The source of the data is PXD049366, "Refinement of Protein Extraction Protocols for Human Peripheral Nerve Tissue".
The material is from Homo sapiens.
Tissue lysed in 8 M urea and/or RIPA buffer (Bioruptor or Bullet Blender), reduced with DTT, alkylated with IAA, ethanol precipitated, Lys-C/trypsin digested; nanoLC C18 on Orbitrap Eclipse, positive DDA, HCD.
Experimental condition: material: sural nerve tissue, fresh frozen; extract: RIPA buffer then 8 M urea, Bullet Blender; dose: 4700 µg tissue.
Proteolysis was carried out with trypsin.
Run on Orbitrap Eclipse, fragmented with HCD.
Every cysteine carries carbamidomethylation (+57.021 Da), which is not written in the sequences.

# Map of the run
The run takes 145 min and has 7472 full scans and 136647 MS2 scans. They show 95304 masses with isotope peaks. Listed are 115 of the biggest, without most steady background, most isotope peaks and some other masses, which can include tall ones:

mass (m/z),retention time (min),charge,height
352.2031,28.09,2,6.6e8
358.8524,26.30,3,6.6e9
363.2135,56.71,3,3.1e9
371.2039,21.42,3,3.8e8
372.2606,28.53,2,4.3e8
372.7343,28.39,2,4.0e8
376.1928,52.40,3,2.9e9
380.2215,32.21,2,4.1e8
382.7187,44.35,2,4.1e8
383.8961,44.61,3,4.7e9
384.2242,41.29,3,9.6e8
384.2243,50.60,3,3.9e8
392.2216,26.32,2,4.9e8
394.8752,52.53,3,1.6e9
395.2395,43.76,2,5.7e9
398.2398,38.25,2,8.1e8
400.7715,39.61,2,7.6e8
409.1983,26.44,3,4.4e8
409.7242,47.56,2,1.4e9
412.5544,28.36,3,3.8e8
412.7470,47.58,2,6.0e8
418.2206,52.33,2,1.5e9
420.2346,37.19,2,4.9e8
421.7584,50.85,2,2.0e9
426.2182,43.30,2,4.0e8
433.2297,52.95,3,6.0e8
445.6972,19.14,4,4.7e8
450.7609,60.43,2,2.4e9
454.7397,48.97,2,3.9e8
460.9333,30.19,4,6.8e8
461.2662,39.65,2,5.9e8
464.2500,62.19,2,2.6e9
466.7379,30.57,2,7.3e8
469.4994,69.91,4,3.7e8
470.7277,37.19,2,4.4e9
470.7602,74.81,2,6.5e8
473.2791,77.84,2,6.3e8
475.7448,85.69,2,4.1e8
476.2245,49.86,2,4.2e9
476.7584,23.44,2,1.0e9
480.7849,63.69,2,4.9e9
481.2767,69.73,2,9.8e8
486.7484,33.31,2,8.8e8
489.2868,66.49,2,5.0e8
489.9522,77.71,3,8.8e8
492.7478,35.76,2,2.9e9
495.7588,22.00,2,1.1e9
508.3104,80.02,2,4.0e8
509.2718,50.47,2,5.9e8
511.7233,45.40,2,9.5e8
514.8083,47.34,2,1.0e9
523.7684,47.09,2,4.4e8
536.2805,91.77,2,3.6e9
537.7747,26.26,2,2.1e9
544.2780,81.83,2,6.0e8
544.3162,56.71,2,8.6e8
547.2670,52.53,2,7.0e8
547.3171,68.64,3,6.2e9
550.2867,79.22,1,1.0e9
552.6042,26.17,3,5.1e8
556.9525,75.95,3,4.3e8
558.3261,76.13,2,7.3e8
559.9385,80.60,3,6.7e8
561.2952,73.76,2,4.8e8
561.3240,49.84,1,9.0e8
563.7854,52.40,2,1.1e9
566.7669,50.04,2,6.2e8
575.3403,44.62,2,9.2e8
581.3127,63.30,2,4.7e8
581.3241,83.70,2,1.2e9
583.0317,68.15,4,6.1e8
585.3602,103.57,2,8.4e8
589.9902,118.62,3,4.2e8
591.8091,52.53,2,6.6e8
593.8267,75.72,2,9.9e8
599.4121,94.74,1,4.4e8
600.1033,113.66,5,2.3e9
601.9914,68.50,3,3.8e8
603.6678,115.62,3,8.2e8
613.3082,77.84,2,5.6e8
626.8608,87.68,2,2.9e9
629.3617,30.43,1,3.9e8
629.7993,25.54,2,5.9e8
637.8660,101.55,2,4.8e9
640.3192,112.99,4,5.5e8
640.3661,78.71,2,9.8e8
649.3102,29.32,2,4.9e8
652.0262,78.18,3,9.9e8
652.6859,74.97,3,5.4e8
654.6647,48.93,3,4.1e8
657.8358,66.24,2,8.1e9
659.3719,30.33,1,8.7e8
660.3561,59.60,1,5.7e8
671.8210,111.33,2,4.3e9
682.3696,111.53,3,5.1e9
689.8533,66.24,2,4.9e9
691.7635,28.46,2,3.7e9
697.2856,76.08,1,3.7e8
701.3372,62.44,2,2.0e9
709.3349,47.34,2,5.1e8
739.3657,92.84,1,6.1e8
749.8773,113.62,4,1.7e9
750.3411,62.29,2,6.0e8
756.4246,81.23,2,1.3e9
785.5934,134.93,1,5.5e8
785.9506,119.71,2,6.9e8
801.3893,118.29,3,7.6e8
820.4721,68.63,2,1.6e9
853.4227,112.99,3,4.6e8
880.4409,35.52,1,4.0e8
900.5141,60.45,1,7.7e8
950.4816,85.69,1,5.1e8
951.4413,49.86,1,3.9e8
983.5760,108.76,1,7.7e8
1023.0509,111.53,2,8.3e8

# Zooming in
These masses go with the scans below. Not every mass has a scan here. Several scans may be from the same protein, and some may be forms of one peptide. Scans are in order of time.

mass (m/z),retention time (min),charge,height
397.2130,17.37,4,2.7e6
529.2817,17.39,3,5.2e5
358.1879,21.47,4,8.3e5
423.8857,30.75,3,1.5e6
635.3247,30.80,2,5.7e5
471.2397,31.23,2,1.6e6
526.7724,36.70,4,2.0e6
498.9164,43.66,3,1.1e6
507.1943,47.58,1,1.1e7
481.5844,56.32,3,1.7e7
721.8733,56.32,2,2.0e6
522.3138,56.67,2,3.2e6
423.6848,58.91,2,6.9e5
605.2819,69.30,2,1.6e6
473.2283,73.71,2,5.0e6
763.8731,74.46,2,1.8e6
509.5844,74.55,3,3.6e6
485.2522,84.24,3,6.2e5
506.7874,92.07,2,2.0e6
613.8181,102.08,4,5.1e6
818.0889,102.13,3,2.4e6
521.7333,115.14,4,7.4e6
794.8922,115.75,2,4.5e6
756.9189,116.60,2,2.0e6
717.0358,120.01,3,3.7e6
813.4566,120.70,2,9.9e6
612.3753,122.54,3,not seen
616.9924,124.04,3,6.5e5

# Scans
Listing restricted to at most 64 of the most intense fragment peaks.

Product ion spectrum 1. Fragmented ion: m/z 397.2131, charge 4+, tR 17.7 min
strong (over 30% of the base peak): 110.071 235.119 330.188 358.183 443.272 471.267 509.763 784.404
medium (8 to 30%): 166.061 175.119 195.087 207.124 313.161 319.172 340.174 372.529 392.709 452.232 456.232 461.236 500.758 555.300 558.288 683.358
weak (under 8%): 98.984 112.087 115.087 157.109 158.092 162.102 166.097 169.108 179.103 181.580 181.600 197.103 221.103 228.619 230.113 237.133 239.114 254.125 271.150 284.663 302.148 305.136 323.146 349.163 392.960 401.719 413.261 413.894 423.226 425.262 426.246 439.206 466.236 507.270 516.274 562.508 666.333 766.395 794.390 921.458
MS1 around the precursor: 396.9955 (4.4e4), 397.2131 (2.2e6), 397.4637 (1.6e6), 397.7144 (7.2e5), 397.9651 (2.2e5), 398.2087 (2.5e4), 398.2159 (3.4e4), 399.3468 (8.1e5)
Candidate peptides: {"RGGSLPPHTQVHGSR": "secure"}
Protein: Basement membrane-specific heparan sulfate proteoglycan core protein (HSPG2, P98160)
Labelled peaks:
* 471.267 = b5
* 443.272 = a5
* 110.071 = imm(H)
* 358.183 = b4
* 235.119 = internal PH
* 784.404 = y7
* 509.763 = y9²⁺
* 330.188 = a4
* 319.172 = y3
* 372.529 = y10³⁺
* 461.236 = y8²⁺
* 456.232 = y4
* 452.232 = y8-H2O²⁺
* 340.174 = y9³⁺
* 558.288 = y10²⁺
* 683.358 = y6
* 392.709 = y7²⁺
* 175.119 = y1
* 555.300 = y5
* 195.087 = internal HG
* 500.758 = y9-H2O²⁺
* 207.124 = internal PH-CO
* 239.114 = internal HT
* 230.113 = internal TQ
* 766.395 = y7-H2O
* 921.458 = y8
* 392.960 = precursor-NH3⁴⁺
* 228.619 = y4²⁺
* 666.333 = y6-NH3
* 271.150 = b3
* 284.663 = b6²⁺
* 439.206 = y4-NH3
* 401.719 = b8²⁺
* 302.148 = y3-NH3
* 197.103 = b2-NH3
* 507.270 = b10-H2O²⁺
* 158.092 = y1-NH3
* 423.226 = b12³⁺
* 254.125 = b3-NH3
* 516.274 = b10²⁺
* 112.087 = imm(R-NH3)
* 157.109 = y1-H2O
* 237.133 = internal VH
* 221.103 = internal HT-H2O

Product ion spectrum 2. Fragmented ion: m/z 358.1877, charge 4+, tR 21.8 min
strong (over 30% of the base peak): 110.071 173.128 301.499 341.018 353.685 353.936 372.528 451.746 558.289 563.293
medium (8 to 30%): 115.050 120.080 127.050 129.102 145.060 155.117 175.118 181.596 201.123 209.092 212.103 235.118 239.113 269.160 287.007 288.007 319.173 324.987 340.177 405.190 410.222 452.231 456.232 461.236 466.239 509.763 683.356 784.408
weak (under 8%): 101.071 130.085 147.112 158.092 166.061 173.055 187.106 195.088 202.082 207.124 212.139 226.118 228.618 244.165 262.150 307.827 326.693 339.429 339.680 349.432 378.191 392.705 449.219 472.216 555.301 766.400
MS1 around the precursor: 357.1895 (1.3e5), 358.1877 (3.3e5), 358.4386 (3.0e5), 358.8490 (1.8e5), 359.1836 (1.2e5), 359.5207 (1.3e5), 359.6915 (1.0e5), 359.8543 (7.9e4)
Compared with scan 1, the neutral mass is about 156.10 Da lighter. Shared peaks include that scan's y6, y7, y7²⁺, y8²⁺, y9²⁺, y9³⁺, y10²⁺ and y10³⁺. Moved by the same mass: that scan's b3 to 115.050 (b2 here), b4 to 202.082 (b3 here).
Candidate peptides: {"GGSLPPHTQVHGSR": "secure"}
Protein: Basement membrane-specific heparan sulfate proteoglycan core protein (HSPG2, P98160)
Labelled peaks:
* 372.528 = y10³⁺
* 110.071 = imm(H)
* 173.128 = internal SL-CO
* 563.293 = internal PHTQV
* 353.685 = precursor-H2O⁴⁺
* 353.936 = precursor-NH3⁴⁺
* 558.289 = y10²⁺
* 235.118 = internal PH
* 127.050 = internal GS-H2O
* 175.118 = y1
* 784.408 = y7
* 319.173 = y3
* 461.236 = y8²⁺
* 456.232 = y4
* 509.763 = y9²⁺
* 452.231 = y8-H2O²⁺
* 340.177 = y9³⁺
* 145.060 = internal GS
* 115.050 = b2
* 410.222 = y11³⁺
* 201.123 = internal SL
* 239.113 = internal HT
* 683.356 = y6
* 466.239 = internal HTQV
* 392.705 = y7²⁺
* 195.088 = internal HG
* 262.150 = y2
* 158.092 = y1-NH3
* 555.301 = y5
* 207.124 = internal PH-CO
* 307.827 = y8³⁺
* 228.618 = y4²⁺
* 101.071 = imm(Q)
* 766.400 = y7-H2O
* 202.082 = b3

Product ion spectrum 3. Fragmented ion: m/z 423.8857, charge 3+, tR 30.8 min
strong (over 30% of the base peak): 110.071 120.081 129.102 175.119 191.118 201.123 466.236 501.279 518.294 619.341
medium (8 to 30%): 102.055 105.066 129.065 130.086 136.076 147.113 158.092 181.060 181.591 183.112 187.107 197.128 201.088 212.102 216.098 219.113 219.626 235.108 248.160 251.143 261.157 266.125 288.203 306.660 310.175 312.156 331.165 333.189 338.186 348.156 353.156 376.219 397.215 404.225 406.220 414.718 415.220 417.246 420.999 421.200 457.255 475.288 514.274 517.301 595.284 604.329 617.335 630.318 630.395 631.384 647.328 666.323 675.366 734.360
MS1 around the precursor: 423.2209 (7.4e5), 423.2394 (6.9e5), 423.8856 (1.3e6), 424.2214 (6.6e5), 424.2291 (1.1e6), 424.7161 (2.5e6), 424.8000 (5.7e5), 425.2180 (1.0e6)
Candidate peptides: {"HQSLEAEVQTK": "secure"}
Protein: Spectrin alpha chain, erythrocytic 1 (SPTA1, P02549)
Labelled peaks:
* 110.071 = imm(H)
* 129.102 = y1-H2O
* 466.236 = b4
* 595.284 = b5
* 475.288 = y4
* 147.113 = y1
* 675.366 = y6
* 130.086 = y1-NH3
* 102.055 = imm(E)
* 266.125 = b2
* 353.156 = b3
* 604.329 = y5
* 248.160 = y2
* 338.186 = y6²⁺
* 376.219 = y3
* 666.323 = b6

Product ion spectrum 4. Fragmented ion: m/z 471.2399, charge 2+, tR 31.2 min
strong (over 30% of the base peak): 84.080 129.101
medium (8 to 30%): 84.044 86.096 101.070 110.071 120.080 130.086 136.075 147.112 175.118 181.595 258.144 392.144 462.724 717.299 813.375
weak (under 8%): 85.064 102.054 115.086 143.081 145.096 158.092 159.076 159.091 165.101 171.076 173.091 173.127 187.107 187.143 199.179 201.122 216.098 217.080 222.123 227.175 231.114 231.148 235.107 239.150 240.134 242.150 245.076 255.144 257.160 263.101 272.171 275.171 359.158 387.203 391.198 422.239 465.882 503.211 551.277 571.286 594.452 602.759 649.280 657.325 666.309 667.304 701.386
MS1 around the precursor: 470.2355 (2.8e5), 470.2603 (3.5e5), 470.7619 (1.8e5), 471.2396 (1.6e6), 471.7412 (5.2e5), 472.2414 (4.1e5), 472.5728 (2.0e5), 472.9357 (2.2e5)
Candidate peptides: {"KFDEFQK": "secure"}
Protein: Spectrin alpha chain, erythrocytic 1 (SPTA1, P02549)
Labelled peaks:
* 84.080 = imm(K-NH3)
* 129.101 = y1-H2O
* 120.080 = imm(F)
* 84.044 = imm(E-H2O)
* 147.112 = y1
* 813.375 = y6
* 130.086 = y1-NH3
* 462.724 = precursor-NH3²⁺
* 258.144 = y2-NH3
* 392.144 = internal FDE
* 101.070 = imm(Q)
* 667.304 = b5
* 666.309 = y5
* 257.160 = y2-H2O
* 551.277 = y4
* 102.054 = imm(E)
* 275.171 = y2
* 422.239 = y3
* 503.211 = b4-NH3
* 649.280 = y5-NH3
* 391.198 = b3

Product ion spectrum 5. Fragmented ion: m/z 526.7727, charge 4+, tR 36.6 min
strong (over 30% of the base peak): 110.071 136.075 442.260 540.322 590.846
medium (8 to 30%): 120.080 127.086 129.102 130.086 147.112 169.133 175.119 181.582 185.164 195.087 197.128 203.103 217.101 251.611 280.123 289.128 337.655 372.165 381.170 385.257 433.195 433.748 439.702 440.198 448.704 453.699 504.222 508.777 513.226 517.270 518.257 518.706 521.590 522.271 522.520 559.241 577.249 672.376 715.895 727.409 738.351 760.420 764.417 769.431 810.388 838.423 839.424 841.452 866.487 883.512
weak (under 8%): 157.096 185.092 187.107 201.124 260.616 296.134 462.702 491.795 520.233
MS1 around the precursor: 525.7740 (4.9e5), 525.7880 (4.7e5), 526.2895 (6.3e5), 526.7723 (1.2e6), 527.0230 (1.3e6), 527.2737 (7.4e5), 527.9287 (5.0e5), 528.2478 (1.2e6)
Candidate peptides: {"HGTHSGPSYTPVPGSTRPIR": "secure"}
Protein: Basement membrane-specific heparan sulfate proteoglycan core protein (HSPG2, P98160)
Labelled peaks:
* 540.322 = y10²⁺
* 442.260 = y8²⁺
* 136.075 = imm(Y)
* 110.071 = imm(H)
* 590.846 = y11²⁺
* 169.133 = internal PV-CO
* 175.119 = y1
* 715.895 = y13²⁺
* 381.170 = b8²⁺
* 866.487 = y8-NH3
* 883.512 = y8
* 672.376 = y12²⁺
* 522.271 = precursor-H2O⁴⁺
* 372.165 = b8-H2O²⁺
* 289.128 = b6²⁺
* 577.249 = b6
* 433.748 = y8-NH3²⁺
* 522.520 = precursor-NH3⁴⁺
* 513.226 = b10²⁺
* 337.655 = b7²⁺
* 504.222 = b10-H2O²⁺
* 385.257 = y3
* 453.699 = b9-H2O²⁺
* 769.431 = y7-NH3
* 217.101 = b4²⁺
* 433.195 = b4
* 559.241 = b6-H2O
* 280.123 = b6-H2O²⁺
* 195.087 = b2
* 251.611 = b5-H2O²⁺
* 764.417 = y14²⁺
* 197.128 = internal PV
* 491.795 = y9²⁺
* 520.233 = b5
* 462.702 = b9²⁺
* 296.134 = b3
* 157.096 = internal PS-CO
* 185.092 = internal PS
* 260.616 = b5²⁺

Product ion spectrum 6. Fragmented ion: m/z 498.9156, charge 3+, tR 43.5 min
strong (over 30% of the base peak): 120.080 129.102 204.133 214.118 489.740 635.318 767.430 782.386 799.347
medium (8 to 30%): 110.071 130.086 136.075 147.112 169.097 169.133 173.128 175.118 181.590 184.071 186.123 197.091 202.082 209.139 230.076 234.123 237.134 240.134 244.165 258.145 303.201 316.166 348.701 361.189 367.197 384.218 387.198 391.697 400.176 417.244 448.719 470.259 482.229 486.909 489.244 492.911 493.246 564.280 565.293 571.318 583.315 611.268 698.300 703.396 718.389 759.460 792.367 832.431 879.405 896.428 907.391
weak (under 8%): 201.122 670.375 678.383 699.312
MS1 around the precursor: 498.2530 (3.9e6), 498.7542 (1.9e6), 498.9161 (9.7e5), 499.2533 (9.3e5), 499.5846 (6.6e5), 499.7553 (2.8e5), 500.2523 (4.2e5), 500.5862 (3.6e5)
Candidate peptides: {"EKEPVLTSEDYGK": "secure"}
Protein: Spectrin alpha chain, erythrocytic 1 (SPTA1, P02549)
Labelled peaks:
* 204.133 = y2
* 129.102 = y1-H2O
* 799.347 = y7
* 565.293 = b5-H2O
* 698.300 = y6
* 147.112 = y1
* 136.075 = imm(Y)
* 186.123 = y2-H2O
* 130.086 = y1-NH3
* 493.246 = precursor-NH3³⁺
* 492.911 = precursor-H2O³⁺
* 367.197 = y3
* 400.176 = y7²⁺
* 240.134 = b2-H2O
* 258.145 = b2
* 611.268 = y5
* 583.315 = b5
* 482.229 = y4
* 348.701 = b6²⁺
* 678.383 = b6-H2O
Probable co-eluting peptide: VNFAM[+15.9949]NVGK (2+, m/z 498.25): b2 214.118, y3 303.201, b3 361.189, y4 417.244, y5 564.280, y6 635.318, y7 782.386, b7 792.367, y8 896.428

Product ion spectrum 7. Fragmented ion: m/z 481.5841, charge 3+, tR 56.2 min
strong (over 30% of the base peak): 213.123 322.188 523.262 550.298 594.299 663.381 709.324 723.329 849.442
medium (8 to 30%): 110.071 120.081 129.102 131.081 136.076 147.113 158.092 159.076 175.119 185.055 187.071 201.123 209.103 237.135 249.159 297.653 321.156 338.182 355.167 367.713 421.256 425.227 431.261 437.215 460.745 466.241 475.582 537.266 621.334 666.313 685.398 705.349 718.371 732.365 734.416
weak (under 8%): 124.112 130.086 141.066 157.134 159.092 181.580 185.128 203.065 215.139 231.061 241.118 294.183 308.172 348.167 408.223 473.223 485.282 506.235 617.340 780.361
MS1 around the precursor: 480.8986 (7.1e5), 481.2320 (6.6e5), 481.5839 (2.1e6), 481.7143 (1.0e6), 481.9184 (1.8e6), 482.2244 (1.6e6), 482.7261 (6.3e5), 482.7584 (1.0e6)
Candidate peptides: {"IAHVELADAGQYR": "secure"}
Protein: Basement membrane-specific heparan sulfate proteoglycan core protein (HSPG2, P98160)
Labelled peaks:
* 523.262 = y4
* 709.324 = y6
* 594.299 = y5
* 550.298 = b5
* 322.188 = b3
* 849.442 = b8
* 663.381 = b6
* 110.071 = imm(H)
* 136.076 = imm(Y)
* 175.119 = y1
* 338.182 = y2
* 734.416 = b7
* 466.241 = y3
* 355.167 = y6²⁺
* 425.227 = b8²⁺
* 159.076 = internal AD-CO
* 460.745 = b9²⁺
* 297.653 = y5²⁺
* 187.071 = internal AD
* 421.256 = b4
* 209.103 = internal AH
* 321.156 = y2-NH3
* 437.215 = internal AHVE
* 367.713 = b7²⁺
* 237.135 = internal HV
* 475.582 = precursor-H2O³⁺
* 158.092 = y1-NH3
* 780.361 = y7
* 308.172 = internal AHV
* 506.235 = y4-NH3
* 157.134 = a2
* 185.128 = b2

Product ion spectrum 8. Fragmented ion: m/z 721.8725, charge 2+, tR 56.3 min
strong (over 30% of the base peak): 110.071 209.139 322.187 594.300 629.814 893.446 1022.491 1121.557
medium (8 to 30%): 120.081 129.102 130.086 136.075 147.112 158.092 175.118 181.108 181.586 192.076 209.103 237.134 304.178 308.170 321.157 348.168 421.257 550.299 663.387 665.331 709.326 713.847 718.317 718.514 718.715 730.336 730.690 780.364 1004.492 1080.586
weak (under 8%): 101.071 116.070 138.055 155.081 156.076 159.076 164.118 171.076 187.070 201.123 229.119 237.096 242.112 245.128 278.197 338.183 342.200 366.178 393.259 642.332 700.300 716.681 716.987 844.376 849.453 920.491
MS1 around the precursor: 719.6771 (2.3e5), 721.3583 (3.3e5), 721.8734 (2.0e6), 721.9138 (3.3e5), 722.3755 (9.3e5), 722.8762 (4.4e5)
The same neutral mass as scan 7, at another charge and at about the same time. Recurring here: scan 7's b5, b6, b8, y1, y2, y5, y6 and y7.
Candidate peptides: {"IAHVELADAGQYR": "secure"}
Protein: Basement membrane-specific heparan sulfate proteoglycan core protein (HSPG2, P98160)
Labelled peaks:
* 110.071 = imm(H)
* 322.187 = b3
* 1022.491 = y9
* 594.300 = y5
* 1121.557 = y10
* 209.139 = internal HV-CO
* 893.446 = y8
* 629.814 = y11²⁺
* 780.364 = y7
* 209.103 = internal AH
* 709.326 = y6
* 175.118 = y1
* 421.257 = b4
* 136.075 = imm(Y)
* 550.299 = b5
* 237.134 = internal HV
* 665.331 = y12²⁺
* 321.157 = y2-NH3
* 348.168 = internal HVE-H2O
* 304.178 = b3-H2O
* 663.387 = b6
* 158.092 = y1-NH3
* 308.170 = internal AHV
* 181.108 = internal AH-CO
* 201.123 = internal VE-CO
* 187.070 = internal AD
* 393.259 = a4
* 849.453 = b8
* 366.178 = internal HVE
* 338.183 = y2
* 101.071 = imm(Q)
* 920.491 = b9
* 229.119 = internal VE
* 159.076 = internal AD-CO
* 342.200 = internal VEL

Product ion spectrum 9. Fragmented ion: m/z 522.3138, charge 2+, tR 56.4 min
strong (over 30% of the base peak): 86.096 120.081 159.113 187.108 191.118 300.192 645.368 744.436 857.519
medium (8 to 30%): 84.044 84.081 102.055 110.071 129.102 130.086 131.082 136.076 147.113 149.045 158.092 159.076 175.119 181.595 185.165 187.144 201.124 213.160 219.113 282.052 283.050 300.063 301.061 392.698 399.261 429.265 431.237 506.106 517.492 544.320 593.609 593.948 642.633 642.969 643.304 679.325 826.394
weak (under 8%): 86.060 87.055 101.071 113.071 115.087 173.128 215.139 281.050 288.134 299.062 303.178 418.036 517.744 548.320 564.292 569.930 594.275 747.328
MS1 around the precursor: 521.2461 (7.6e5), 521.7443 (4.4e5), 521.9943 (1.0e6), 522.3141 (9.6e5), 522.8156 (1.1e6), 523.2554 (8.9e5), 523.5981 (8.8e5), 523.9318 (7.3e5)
Candidate peptides: {"SVLVTIQQR": "secure"}
Protein: Basement membrane-specific heparan sulfate proteoglycan core protein (HSPG2, P98160)
Labelled peaks:
* 645.368 = y5
* 159.113 = a2
* 86.096 = imm(L/I)
* 744.436 = y6
* 187.108 = b2
* 857.519 = y7
* 300.192 = b3
* 175.119 = y1
* 429.265 = y7²⁺
* 187.144 = internal TI-CO
* 544.320 = y4
* 185.165 = internal VL-CO
* 84.044 = imm(Q-NH3)
* 431.237 = y3
* 399.261 = b4
* 213.160 = internal VL
* 158.092 = y1-NH3
* 201.124 = internal VT
* 215.139 = internal TI
* 303.178 = y2
* 101.071 = imm(Q)
* 173.128 = internal VT-CO

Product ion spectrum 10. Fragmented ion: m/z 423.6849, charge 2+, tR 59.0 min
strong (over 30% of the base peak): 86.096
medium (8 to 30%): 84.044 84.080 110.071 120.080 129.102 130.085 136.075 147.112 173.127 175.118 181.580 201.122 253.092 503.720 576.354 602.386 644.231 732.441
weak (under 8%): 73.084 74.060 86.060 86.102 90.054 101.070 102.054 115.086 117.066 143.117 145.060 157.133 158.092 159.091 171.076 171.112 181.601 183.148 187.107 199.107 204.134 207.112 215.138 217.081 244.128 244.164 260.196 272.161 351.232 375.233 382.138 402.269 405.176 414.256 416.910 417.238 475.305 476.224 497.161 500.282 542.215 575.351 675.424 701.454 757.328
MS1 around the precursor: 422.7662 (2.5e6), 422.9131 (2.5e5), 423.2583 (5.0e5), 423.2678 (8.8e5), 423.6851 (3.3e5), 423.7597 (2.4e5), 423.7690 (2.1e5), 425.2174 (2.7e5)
Candidate peptides: unknown

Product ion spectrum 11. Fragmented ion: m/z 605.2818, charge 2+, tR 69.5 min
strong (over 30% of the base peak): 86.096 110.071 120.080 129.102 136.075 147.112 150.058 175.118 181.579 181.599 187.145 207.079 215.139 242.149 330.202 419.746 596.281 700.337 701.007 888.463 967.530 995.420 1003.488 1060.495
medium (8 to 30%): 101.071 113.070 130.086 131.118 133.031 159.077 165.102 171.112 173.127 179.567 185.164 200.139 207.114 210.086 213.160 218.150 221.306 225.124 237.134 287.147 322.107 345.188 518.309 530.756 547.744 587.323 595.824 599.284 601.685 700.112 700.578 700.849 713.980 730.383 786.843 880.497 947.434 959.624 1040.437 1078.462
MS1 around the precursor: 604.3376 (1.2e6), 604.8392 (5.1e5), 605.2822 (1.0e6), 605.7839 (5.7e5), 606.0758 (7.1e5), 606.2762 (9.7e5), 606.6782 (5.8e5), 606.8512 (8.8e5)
Candidate peptides: {"ITFRPDSADGM": "secure"}
Protein: Basement membrane-specific heparan sulfate proteoglycan core protein (HSPG2, P98160)
Labelled peaks:
* 120.080 = imm(F)
* 86.096 = imm(L/I)
* 1003.488 = b9
* 207.079 = y2
* 150.058 = y1
* 596.281 = precursor-H2O²⁺
* 995.420 = y9
* 1060.495 = b10
* 888.463 = b8
* 187.145 = a2
* 215.139 = b2
* 730.383 = b6
* 518.309 = b4
* 530.756 = b10²⁺
* 322.107 = y3
* 1078.462 = y10-H2O

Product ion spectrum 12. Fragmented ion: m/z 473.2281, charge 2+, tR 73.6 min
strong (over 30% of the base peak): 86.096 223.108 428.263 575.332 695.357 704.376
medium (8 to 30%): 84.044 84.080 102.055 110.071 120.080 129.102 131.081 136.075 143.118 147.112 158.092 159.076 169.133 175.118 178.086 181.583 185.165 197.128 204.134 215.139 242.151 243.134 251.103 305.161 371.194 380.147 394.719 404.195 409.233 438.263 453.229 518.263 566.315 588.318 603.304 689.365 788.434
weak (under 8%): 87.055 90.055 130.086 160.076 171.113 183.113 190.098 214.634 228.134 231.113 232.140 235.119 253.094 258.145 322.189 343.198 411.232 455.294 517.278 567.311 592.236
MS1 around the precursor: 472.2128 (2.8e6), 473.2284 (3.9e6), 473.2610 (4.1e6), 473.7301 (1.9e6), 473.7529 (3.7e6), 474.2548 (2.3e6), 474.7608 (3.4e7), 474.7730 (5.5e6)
Candidate peptides: {"SYEIMFR": "secure"}
Protein: Basement membrane-specific heparan sulfate proteoglycan core protein (HSPG2, P98160)
Labelled peaks:
* 223.108 = a2
* 86.096 = imm(L/I)
* 695.357 = y5
* 136.075 = imm(Y)
* 120.080 = imm(F)
* 566.315 = y4
* 251.103 = b2
* 175.118 = y1
* 453.229 = y3
* 84.044 = imm(E-H2O)
* 380.147 = b3
* 158.092 = y1-NH3
* 102.055 = imm(E)
* 305.161 = y2-NH3
* 322.189 = y2

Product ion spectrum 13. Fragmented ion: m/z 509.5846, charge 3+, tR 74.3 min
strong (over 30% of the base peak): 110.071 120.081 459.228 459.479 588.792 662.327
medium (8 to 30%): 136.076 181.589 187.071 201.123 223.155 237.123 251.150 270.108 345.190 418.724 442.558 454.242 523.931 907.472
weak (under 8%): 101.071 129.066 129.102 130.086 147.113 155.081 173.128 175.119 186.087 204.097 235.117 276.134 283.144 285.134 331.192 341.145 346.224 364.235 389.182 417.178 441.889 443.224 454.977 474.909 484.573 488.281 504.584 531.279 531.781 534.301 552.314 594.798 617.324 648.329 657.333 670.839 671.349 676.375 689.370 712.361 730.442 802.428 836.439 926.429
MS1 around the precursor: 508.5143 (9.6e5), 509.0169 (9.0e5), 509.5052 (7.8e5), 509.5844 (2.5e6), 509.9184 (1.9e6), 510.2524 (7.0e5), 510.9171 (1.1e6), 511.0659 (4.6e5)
Candidate peptides: {"HLISTHFAPGDFQG": "secure"}
Protein: Basement membrane-specific heparan sulfate proteoglycan core protein (HSPG2, P98160)
Labelled peaks:
* 120.081 = imm(F)
* 588.792 = b11²⁺
* 110.071 = imm(H)
* 662.327 = b12²⁺
* 270.108 = internal PGD
* 454.242 = b8²⁺
* 251.150 = b2
* 187.071 = y2-NH3
* 345.190 = b6²⁺
* 223.155 = a2
* 907.472 = b8
* 418.724 = b7²⁺
* 201.123 = internal IS
* 101.071 = imm(Q)
* 186.087 = y2-H2O
* 689.370 = b6
* 204.097 = y2
* 173.128 = internal IS-CO
* 341.145 = internal APGD
* 276.134 = internal FQ
* 534.301 = b5-H2O
* 531.781 = b10²⁺ 13C
* 346.224 = b3-H2O
* 531.279 = b10²⁺
* 836.439 = b7
* 364.235 = b3
* 417.178 = internal PGDF
* 552.314 = b5
* 285.134 = internal HF
* 155.081 = internal PG

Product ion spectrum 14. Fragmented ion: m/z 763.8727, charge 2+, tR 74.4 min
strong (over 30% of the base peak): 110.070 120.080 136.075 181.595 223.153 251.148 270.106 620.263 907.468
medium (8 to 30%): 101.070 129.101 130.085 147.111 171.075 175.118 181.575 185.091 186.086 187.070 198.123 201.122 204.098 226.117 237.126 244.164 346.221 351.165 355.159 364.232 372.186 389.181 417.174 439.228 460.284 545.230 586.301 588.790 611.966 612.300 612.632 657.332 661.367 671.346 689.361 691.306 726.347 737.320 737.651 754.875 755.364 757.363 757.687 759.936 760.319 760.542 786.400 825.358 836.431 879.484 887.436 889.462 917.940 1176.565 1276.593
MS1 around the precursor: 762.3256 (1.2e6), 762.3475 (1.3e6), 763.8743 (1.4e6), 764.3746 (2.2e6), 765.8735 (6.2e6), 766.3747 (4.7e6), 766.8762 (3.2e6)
The same neutral mass as scan 13, in a different charge state and at about the same time. Shared peaks include that scan's b2, b3, b6, b7, b8, b11²⁺ and y2.
Candidate peptides: {"HLISTHFAPGDFQG": "secure"}
Protein: Basement membrane-specific heparan sulfate proteoglycan core protein (HSPG2, P98160)
Labelled peaks:
* 110.070 = imm(H)
* 251.148 = b2
* 620.263 = y6
* 120.080 = imm(F)
* 907.468 = b8
* 223.153 = a2
* 270.106 = internal PGD
* 726.347 = b13²⁺
* 187.070 = y2-NH3
* 226.117 = internal APG
* 836.431 = b7
* 346.221 = b3-H2O
* 689.361 = b6
* 545.230 = internal PGDFQ
* 588.790 = b11²⁺
* 186.086 = y2-H2O
* 417.174 = internal PGDF
* 755.364 = precursor-NH3²⁺
* 671.346 = b6-H2O
* 364.232 = b3
* 1176.565 = b11
* 201.122 = internal IS
* 351.165 = y3
* 691.306 = y7
* 101.070 = imm(Q)
* 754.875 = precursor-H2O²⁺
* 889.462 = b8-H2O
* 1276.593 = y12
* 204.098 = y2
* 439.228 = internal ISTH

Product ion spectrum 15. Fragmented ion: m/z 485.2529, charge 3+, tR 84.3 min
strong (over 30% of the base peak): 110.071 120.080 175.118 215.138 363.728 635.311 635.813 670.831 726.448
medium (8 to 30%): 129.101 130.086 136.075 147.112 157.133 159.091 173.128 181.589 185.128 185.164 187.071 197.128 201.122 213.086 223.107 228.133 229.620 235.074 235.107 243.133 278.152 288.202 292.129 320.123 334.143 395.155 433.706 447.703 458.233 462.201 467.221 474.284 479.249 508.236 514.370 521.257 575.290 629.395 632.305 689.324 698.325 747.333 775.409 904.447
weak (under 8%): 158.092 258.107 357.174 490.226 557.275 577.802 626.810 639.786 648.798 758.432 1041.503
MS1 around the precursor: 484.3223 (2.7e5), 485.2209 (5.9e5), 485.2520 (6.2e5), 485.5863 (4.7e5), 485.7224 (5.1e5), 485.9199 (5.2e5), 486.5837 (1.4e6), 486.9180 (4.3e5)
Candidate peptides: {"LADLHEAETWIR": "secure"}
Protein: Spectrin alpha chain, erythrocytic 1 (SPTA1, P02549)
Labelled peaks:
* 110.071 = imm(H)
* 670.831 = y11²⁺
* 635.813 = y10²⁺ 13C
* 635.311 = y10²⁺
* 175.118 = y1
* 904.447 = y7
* 775.409 = y6
* 521.257 = y8²⁺
* 157.133 = a2
* 479.249 = precursor-H2O³⁺
* 185.128 = b2
* 288.202 = y2
* 474.284 = y3
* 159.091 = imm(W)
* 158.092 = y1-NH3
* 577.802 = y9²⁺
* 1041.503 = y8

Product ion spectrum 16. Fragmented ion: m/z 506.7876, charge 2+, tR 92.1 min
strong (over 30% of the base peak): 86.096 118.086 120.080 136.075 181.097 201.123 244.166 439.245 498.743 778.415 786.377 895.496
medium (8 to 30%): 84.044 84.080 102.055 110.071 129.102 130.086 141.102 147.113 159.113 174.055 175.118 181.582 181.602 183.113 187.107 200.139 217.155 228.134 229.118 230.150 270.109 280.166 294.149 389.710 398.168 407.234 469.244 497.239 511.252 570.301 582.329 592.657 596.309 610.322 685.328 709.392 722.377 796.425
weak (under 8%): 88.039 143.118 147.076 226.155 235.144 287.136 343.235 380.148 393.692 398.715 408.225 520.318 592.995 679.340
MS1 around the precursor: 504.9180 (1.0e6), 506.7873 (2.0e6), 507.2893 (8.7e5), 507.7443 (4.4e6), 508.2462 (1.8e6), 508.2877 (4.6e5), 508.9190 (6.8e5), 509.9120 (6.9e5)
Candidate peptides: {"IPGDQVVSVV": "secure"}
Protein: Basement membrane-specific heparan sulfate proteoglycan core protein (HSPG2, P98160)
Labelled peaks:
* 86.096 = imm(L/I)
* 118.086 = y1
* 778.415 = b8-H2O
* 895.496 = b9
* 497.239 = internal PGDQV
* 398.168 = internal PGDQ
* 610.322 = b6
* 217.155 = y2
* 709.392 = b7
* 796.425 = b8
* 596.309 = internal PGDQVV
* 84.044 = imm(Q-NH3)
* 270.109 = internal PGD
* 511.252 = b5
* 582.329 = a6
* 88.039 = imm(D)

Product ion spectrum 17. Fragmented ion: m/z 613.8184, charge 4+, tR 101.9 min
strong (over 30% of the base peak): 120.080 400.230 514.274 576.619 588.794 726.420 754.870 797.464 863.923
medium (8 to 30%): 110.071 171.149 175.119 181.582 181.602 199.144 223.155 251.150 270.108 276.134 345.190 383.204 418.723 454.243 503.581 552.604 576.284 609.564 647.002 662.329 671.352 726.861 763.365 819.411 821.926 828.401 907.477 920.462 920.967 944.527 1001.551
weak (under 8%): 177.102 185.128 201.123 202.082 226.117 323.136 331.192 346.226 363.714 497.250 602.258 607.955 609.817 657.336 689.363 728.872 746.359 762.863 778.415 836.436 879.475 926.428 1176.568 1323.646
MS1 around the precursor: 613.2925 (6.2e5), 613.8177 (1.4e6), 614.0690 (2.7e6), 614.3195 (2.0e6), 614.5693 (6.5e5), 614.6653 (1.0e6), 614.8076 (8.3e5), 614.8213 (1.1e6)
Against scan 13, the neutral mass is about 925.51 Da heavier. Recurring here: that scan's b6, b6²⁺, b7, b7²⁺, b8, b8²⁺, b11²⁺ and b12²⁺.
Candidate peptides: {"HLISTHFAPGDFQGFALVNPQR": "secure"}
Protein: Basement membrane-specific heparan sulfate proteoglycan core protein (HSPG2, P98160)
Labelled peaks:
* 120.080 = imm(F)
* 514.274 = y4
* 754.870 = b14²⁺
* 588.794 = b11²⁺
* 726.420 = y6
* 797.464 = y7
* 400.230 = y3
* 863.923 = b16²⁺
* 576.619 = b16³⁺ 13C
* 576.284 = b16³⁺
* 251.150 = b2
* 907.477 = b8
* 110.071 = imm(H)
* 503.581 = b14³⁺
* 270.108 = internal PGD
* 1001.551 = y9
* 920.967 = b17²⁺ 13C
* 647.002 = b18³⁺
* 223.155 = a2
* 383.204 = y3-NH3
* 175.119 = y1
* 454.243 = b8²⁺
* 552.604 = b15³⁺
* 828.401 = b15²⁺
* 662.329 = b12²⁺
* 345.190 = b6²⁺
* 920.462 = b17²⁺
* 276.134 = internal FQ
* 671.352 = b6-H2O
* 944.527 = y8
* 609.564 = precursor-NH3⁴⁺
* 418.723 = b7²⁺
* 836.436 = b7
* 609.817 = precursor-NH3⁴⁺ 13C
* 363.714 = y6²⁺
* 1323.646 = b12
* 746.359 = b14-NH3²⁺
* 201.123 = internal IS
* 689.363 = b6
* 226.117 = internal PQ
* 497.250 = y4-NH3
* 346.226 = b3-H2O
* 185.128 = internal AL
* 602.258 = internal PGDFQG
* 1176.568 = b11

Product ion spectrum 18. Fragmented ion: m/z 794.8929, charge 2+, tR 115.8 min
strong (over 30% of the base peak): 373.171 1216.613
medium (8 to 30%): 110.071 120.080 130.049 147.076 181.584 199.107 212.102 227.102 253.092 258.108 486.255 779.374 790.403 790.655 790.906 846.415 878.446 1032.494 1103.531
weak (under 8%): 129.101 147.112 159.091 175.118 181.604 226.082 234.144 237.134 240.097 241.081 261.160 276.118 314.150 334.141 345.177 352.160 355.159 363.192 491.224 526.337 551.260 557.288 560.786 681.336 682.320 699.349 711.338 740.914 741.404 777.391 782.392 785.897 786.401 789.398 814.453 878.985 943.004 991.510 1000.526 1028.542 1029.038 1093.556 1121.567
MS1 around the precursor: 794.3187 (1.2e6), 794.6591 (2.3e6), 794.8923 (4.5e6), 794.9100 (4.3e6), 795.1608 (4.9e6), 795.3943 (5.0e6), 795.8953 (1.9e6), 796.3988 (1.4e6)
Candidate peptides: {"FLVHDSFWALPEQ": "secure"}
Protein: Basement membrane-specific heparan sulfate proteoglycan core protein (HSPG2, P98160)
Labelled peaks:
* 373.171 = y3
* 1216.613 = b10
* 227.102 = internal PE
* 110.071 = imm(H)
* 120.080 = imm(F)
* 199.107 = internal PE-CO
* 1103.531 = b9
* 147.076 = y1
* 258.108 = y2-H2O
* 486.255 = y4
* 130.049 = y1-NH3
* 253.092 = internal HD
* 1032.494 = b8
* 846.415 = b7
* 355.159 = y3-H2O
* 699.349 = b6
* 276.118 = y2
* 261.160 = b2
* 352.160 = internal VHD
* 159.091 = imm(W)
* 237.134 = internal VH
* 557.288 = y5
* 681.336 = b6-H2O

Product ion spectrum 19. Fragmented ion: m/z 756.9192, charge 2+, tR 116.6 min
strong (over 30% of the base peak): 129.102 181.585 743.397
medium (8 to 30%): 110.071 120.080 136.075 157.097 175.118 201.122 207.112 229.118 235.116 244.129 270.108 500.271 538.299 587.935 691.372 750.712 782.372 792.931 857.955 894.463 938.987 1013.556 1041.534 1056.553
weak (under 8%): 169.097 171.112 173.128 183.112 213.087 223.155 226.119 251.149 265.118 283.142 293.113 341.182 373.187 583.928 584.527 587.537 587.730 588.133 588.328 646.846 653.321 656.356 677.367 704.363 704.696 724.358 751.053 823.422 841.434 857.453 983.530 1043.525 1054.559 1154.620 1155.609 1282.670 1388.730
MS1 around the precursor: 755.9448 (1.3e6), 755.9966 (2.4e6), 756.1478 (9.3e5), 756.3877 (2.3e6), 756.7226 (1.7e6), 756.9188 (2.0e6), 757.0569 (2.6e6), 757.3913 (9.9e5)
Candidate peptides: {"LDVEFKPLAPDGVL": "uncertain"}
Protein: Basement membrane-specific heparan sulfate proteoglycan core protein (HSPG2, P98160), if the peptide is right
Labelled peaks:
* 120.080 = imm(F)
* 1013.556 = b9
* 691.372 = b13²⁺
* 500.271 = y5
* 201.122 = a2
* 229.118 = b2
* 1282.670 = b12

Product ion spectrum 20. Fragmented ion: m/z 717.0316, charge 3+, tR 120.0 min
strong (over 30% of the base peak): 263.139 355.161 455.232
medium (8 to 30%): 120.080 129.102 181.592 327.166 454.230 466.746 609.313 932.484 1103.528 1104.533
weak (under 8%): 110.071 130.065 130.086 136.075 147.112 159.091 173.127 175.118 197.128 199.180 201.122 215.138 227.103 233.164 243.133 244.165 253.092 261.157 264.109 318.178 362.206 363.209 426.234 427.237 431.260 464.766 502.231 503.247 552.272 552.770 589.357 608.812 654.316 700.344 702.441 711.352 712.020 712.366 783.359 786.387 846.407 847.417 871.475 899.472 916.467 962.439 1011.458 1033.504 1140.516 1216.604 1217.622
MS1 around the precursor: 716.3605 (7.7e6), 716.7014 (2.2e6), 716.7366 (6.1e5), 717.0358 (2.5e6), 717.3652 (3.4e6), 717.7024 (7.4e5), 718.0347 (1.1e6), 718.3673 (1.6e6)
Candidate peptides: {"FLVHDSFWALPEQFLGNK picked at isotope +1": "favoured"}
Protein: Basement membrane-specific heparan sulfate proteoglycan core protein (HSPG2, P98160), if the peptide is right
Labelled peaks:
* 932.484 = y8
* 466.746 = y8²⁺
* 1104.533 = b9 13C
* 609.313 = b10²⁺ 13C
* 120.080 = imm(F)
* 129.102 = y1-H2O
* 1103.528 = b9
* 159.091 = imm(W)
* 552.770 = b9²⁺ 13C
* 608.812 = b10²⁺
* 847.417 = b7 13C
* 552.272 = b9²⁺
* 110.071 = imm(H)
* 846.407 = b7
* 261.157 = b2
* 1216.604 = b10
* 147.112 = y1
* 318.178 = y3
* 431.260 = y4
* 130.086 = y1-NH3
* 233.164 = a2

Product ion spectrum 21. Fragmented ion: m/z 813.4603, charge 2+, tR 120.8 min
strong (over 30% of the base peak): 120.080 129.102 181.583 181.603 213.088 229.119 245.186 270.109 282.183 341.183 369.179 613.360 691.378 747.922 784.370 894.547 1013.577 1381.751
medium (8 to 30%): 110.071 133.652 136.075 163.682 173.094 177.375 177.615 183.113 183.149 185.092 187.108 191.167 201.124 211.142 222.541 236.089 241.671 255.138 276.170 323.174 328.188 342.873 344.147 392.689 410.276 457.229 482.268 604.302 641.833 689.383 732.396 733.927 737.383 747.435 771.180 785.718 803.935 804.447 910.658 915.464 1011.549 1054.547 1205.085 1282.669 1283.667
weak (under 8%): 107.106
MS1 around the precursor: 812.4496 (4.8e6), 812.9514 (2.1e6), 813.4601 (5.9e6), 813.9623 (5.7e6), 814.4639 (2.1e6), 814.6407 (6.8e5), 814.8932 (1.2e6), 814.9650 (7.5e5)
Candidate peptides: {"LDVEFKPLAPDGVLL": "secure"}
Protein: Basement membrane-specific heparan sulfate proteoglycan core protein (HSPG2, P98160)
Labelled peaks:
* 245.186 = y2
* 1013.577 = b9
* 747.922 = b14²⁺
* 270.109 = internal PDG
* 613.360 = y6
* 1381.751 = b13
* 229.119 = b2
* 691.378 = b13²⁺
* 282.183 = internal PLA
* 120.080 = imm(F)
* 213.088 = internal PD
* 369.179 = internal PDGV
* 894.547 = y9
* 1283.667 = b12 13C
* 410.276 = internal KPLA
* 328.188 = b3
* 604.302 = b5
* 732.396 = b6
* 457.229 = b4
* 1282.669 = b12
* 804.447 = precursor-H2O²⁺
* 641.833 = b12²⁺
* 201.124 = a2
* 185.092 = internal PD-CO
* 344.147 = internal DVE
* 276.170 = internal FK

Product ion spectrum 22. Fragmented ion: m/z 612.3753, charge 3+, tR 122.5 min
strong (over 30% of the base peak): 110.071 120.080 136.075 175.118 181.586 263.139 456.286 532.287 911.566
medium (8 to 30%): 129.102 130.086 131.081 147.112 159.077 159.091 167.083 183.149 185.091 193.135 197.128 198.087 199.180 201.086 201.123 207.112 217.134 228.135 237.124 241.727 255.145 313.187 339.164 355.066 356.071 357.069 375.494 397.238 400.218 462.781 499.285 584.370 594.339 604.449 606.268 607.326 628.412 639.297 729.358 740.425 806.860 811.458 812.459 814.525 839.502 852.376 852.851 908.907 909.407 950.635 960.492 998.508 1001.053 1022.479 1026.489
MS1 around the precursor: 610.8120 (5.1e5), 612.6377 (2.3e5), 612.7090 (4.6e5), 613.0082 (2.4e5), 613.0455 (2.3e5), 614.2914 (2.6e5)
Candidate peptides: {"SAQLVIQALPSVLINIR": "secure"}
Protein: Basement membrane-specific heparan sulfate proteoglycan core protein (HSPG2, P98160)
Labelled peaks:
* 911.566 = y8
* 456.286 = y8²⁺
* 175.118 = y1
* 740.425 = b7
* 499.285 = b5
* 812.459 = b8 13C
* 811.458 = b8
* 628.412 = y5
* 400.218 = b4
* 313.187 = internal AQL
* 159.077 = b2
* 131.081 = a2

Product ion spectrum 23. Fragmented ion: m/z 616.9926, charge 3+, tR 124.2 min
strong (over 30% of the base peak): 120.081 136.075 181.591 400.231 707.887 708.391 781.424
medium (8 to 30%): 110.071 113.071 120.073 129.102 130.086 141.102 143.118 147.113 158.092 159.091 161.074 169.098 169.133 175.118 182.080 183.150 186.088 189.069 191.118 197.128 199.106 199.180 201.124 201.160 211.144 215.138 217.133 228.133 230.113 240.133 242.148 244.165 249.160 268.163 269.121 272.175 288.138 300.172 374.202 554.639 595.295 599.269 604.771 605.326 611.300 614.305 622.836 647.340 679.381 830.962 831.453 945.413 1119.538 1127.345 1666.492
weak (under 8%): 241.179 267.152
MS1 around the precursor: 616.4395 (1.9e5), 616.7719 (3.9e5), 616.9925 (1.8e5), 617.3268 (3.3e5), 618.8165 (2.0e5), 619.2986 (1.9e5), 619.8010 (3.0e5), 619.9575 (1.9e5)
Candidate peptides: {"GMVFGIPDGVLELVPQR with a sodium ion in place of a proton (+21.982 Da); the site is not settled": "uncertain"}
Protein: Basement membrane-specific heparan sulfate proteoglycan core protein (HSPG2, P98160), if the peptide is right
Labelled peaks:
* 120.081 = imm(F)
* 781.424 = y14²⁺
* 708.391 = y13²⁺ 13C
* 400.231 = y3
* 707.887 = y13²⁺
* 622.836 = y11²⁺
* 175.118 = y1
* 189.069 = b2
* 288.138 = b3
* 161.074 = a2
* 830.962 = y15²⁺
* 679.381 = y12²⁺
* 158.092 = y1-NH3

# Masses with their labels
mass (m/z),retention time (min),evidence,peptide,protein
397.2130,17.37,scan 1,RGGSLPPHTQVHGSR,HSPG2
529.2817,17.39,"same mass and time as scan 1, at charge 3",RGGSLPPHTQVHGSR,HSPG2
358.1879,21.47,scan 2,GGSLPPHTQVHGSR,HSPG2
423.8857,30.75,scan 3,HQSLEAEVQTK,SPTA1
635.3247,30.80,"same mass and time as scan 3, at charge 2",HQSLEAEVQTK,SPTA1
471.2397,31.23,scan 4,KFDEFQK,SPTA1
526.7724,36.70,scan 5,HGTHSGPSYTPVPGSTRPIR,HSPG2
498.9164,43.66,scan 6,EKEPVLTSEDYGK,SPTA1
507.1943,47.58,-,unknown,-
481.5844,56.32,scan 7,IAHVELADAGQYR,HSPG2
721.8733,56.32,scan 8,IAHVELADAGQYR,HSPG2
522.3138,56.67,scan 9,SVLVTIQQR,HSPG2
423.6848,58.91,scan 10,unknown,-
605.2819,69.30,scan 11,ITFRPDSADGM,HSPG2
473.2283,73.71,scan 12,SYEIMFR,HSPG2
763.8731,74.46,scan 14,HLISTHFAPGDFQG,HSPG2
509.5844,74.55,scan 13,HLISTHFAPGDFQG,HSPG2
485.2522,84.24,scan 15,LADLHEAETWIR,SPTA1
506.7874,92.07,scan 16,IPGDQVVSVV,HSPG2
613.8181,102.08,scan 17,HLISTHFAPGDFQGFALVNPQR,HSPG2
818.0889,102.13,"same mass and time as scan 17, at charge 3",HLISTHFAPGDFQGFALVNPQR,HSPG2
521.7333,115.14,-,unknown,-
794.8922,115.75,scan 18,FLVHDSFWALPEQ,HSPG2
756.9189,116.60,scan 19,LDVEFKPLAPDGVL (uncertain),"HSPG2, if the peptide is right"
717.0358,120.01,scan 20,FLVHDSFWALPEQFLGNK picked at isotope +1 (uncertain),"HSPG2, if the peptide is right"
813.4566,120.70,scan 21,LDVEFKPLAPDGVLL,HSPG2
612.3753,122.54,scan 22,SAQLVIQALPSVLINIR,HSPG2
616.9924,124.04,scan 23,"GMVFGIPDGVLELVPQR plus a sodium ion in place of a proton (+21.982 Da), site not determined (only a guess)","HSPG2, if the peptide is right"

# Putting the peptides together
- Scans 1, 2, 5, 7, 8, 9, 11, 12, 13, 14, 16, 17, 18, 21 and 22: 13 peptides of Basement membrane-specific heparan sulfate proteoglycan core protein (HSPG2, P98160). These scans cover residues 126-135, 589-601, 1342-1363, 1458-1464, 2087-2101, 2136-2155, 2515-2523, 3478-3494, 3542-3554, 3690-3700 and 3953-3967 of its 4391 residues. Scans 19, 20 and 23 may belong here too.
- Scans 3, 4, 6 and 15: 4 peptides of Spectrin alpha chain, erythrocytic 1 (SPTA1, P02549). These scans cover residues 94-104, 282-294, 905-916 and 1119-1125 of its 2419 residues.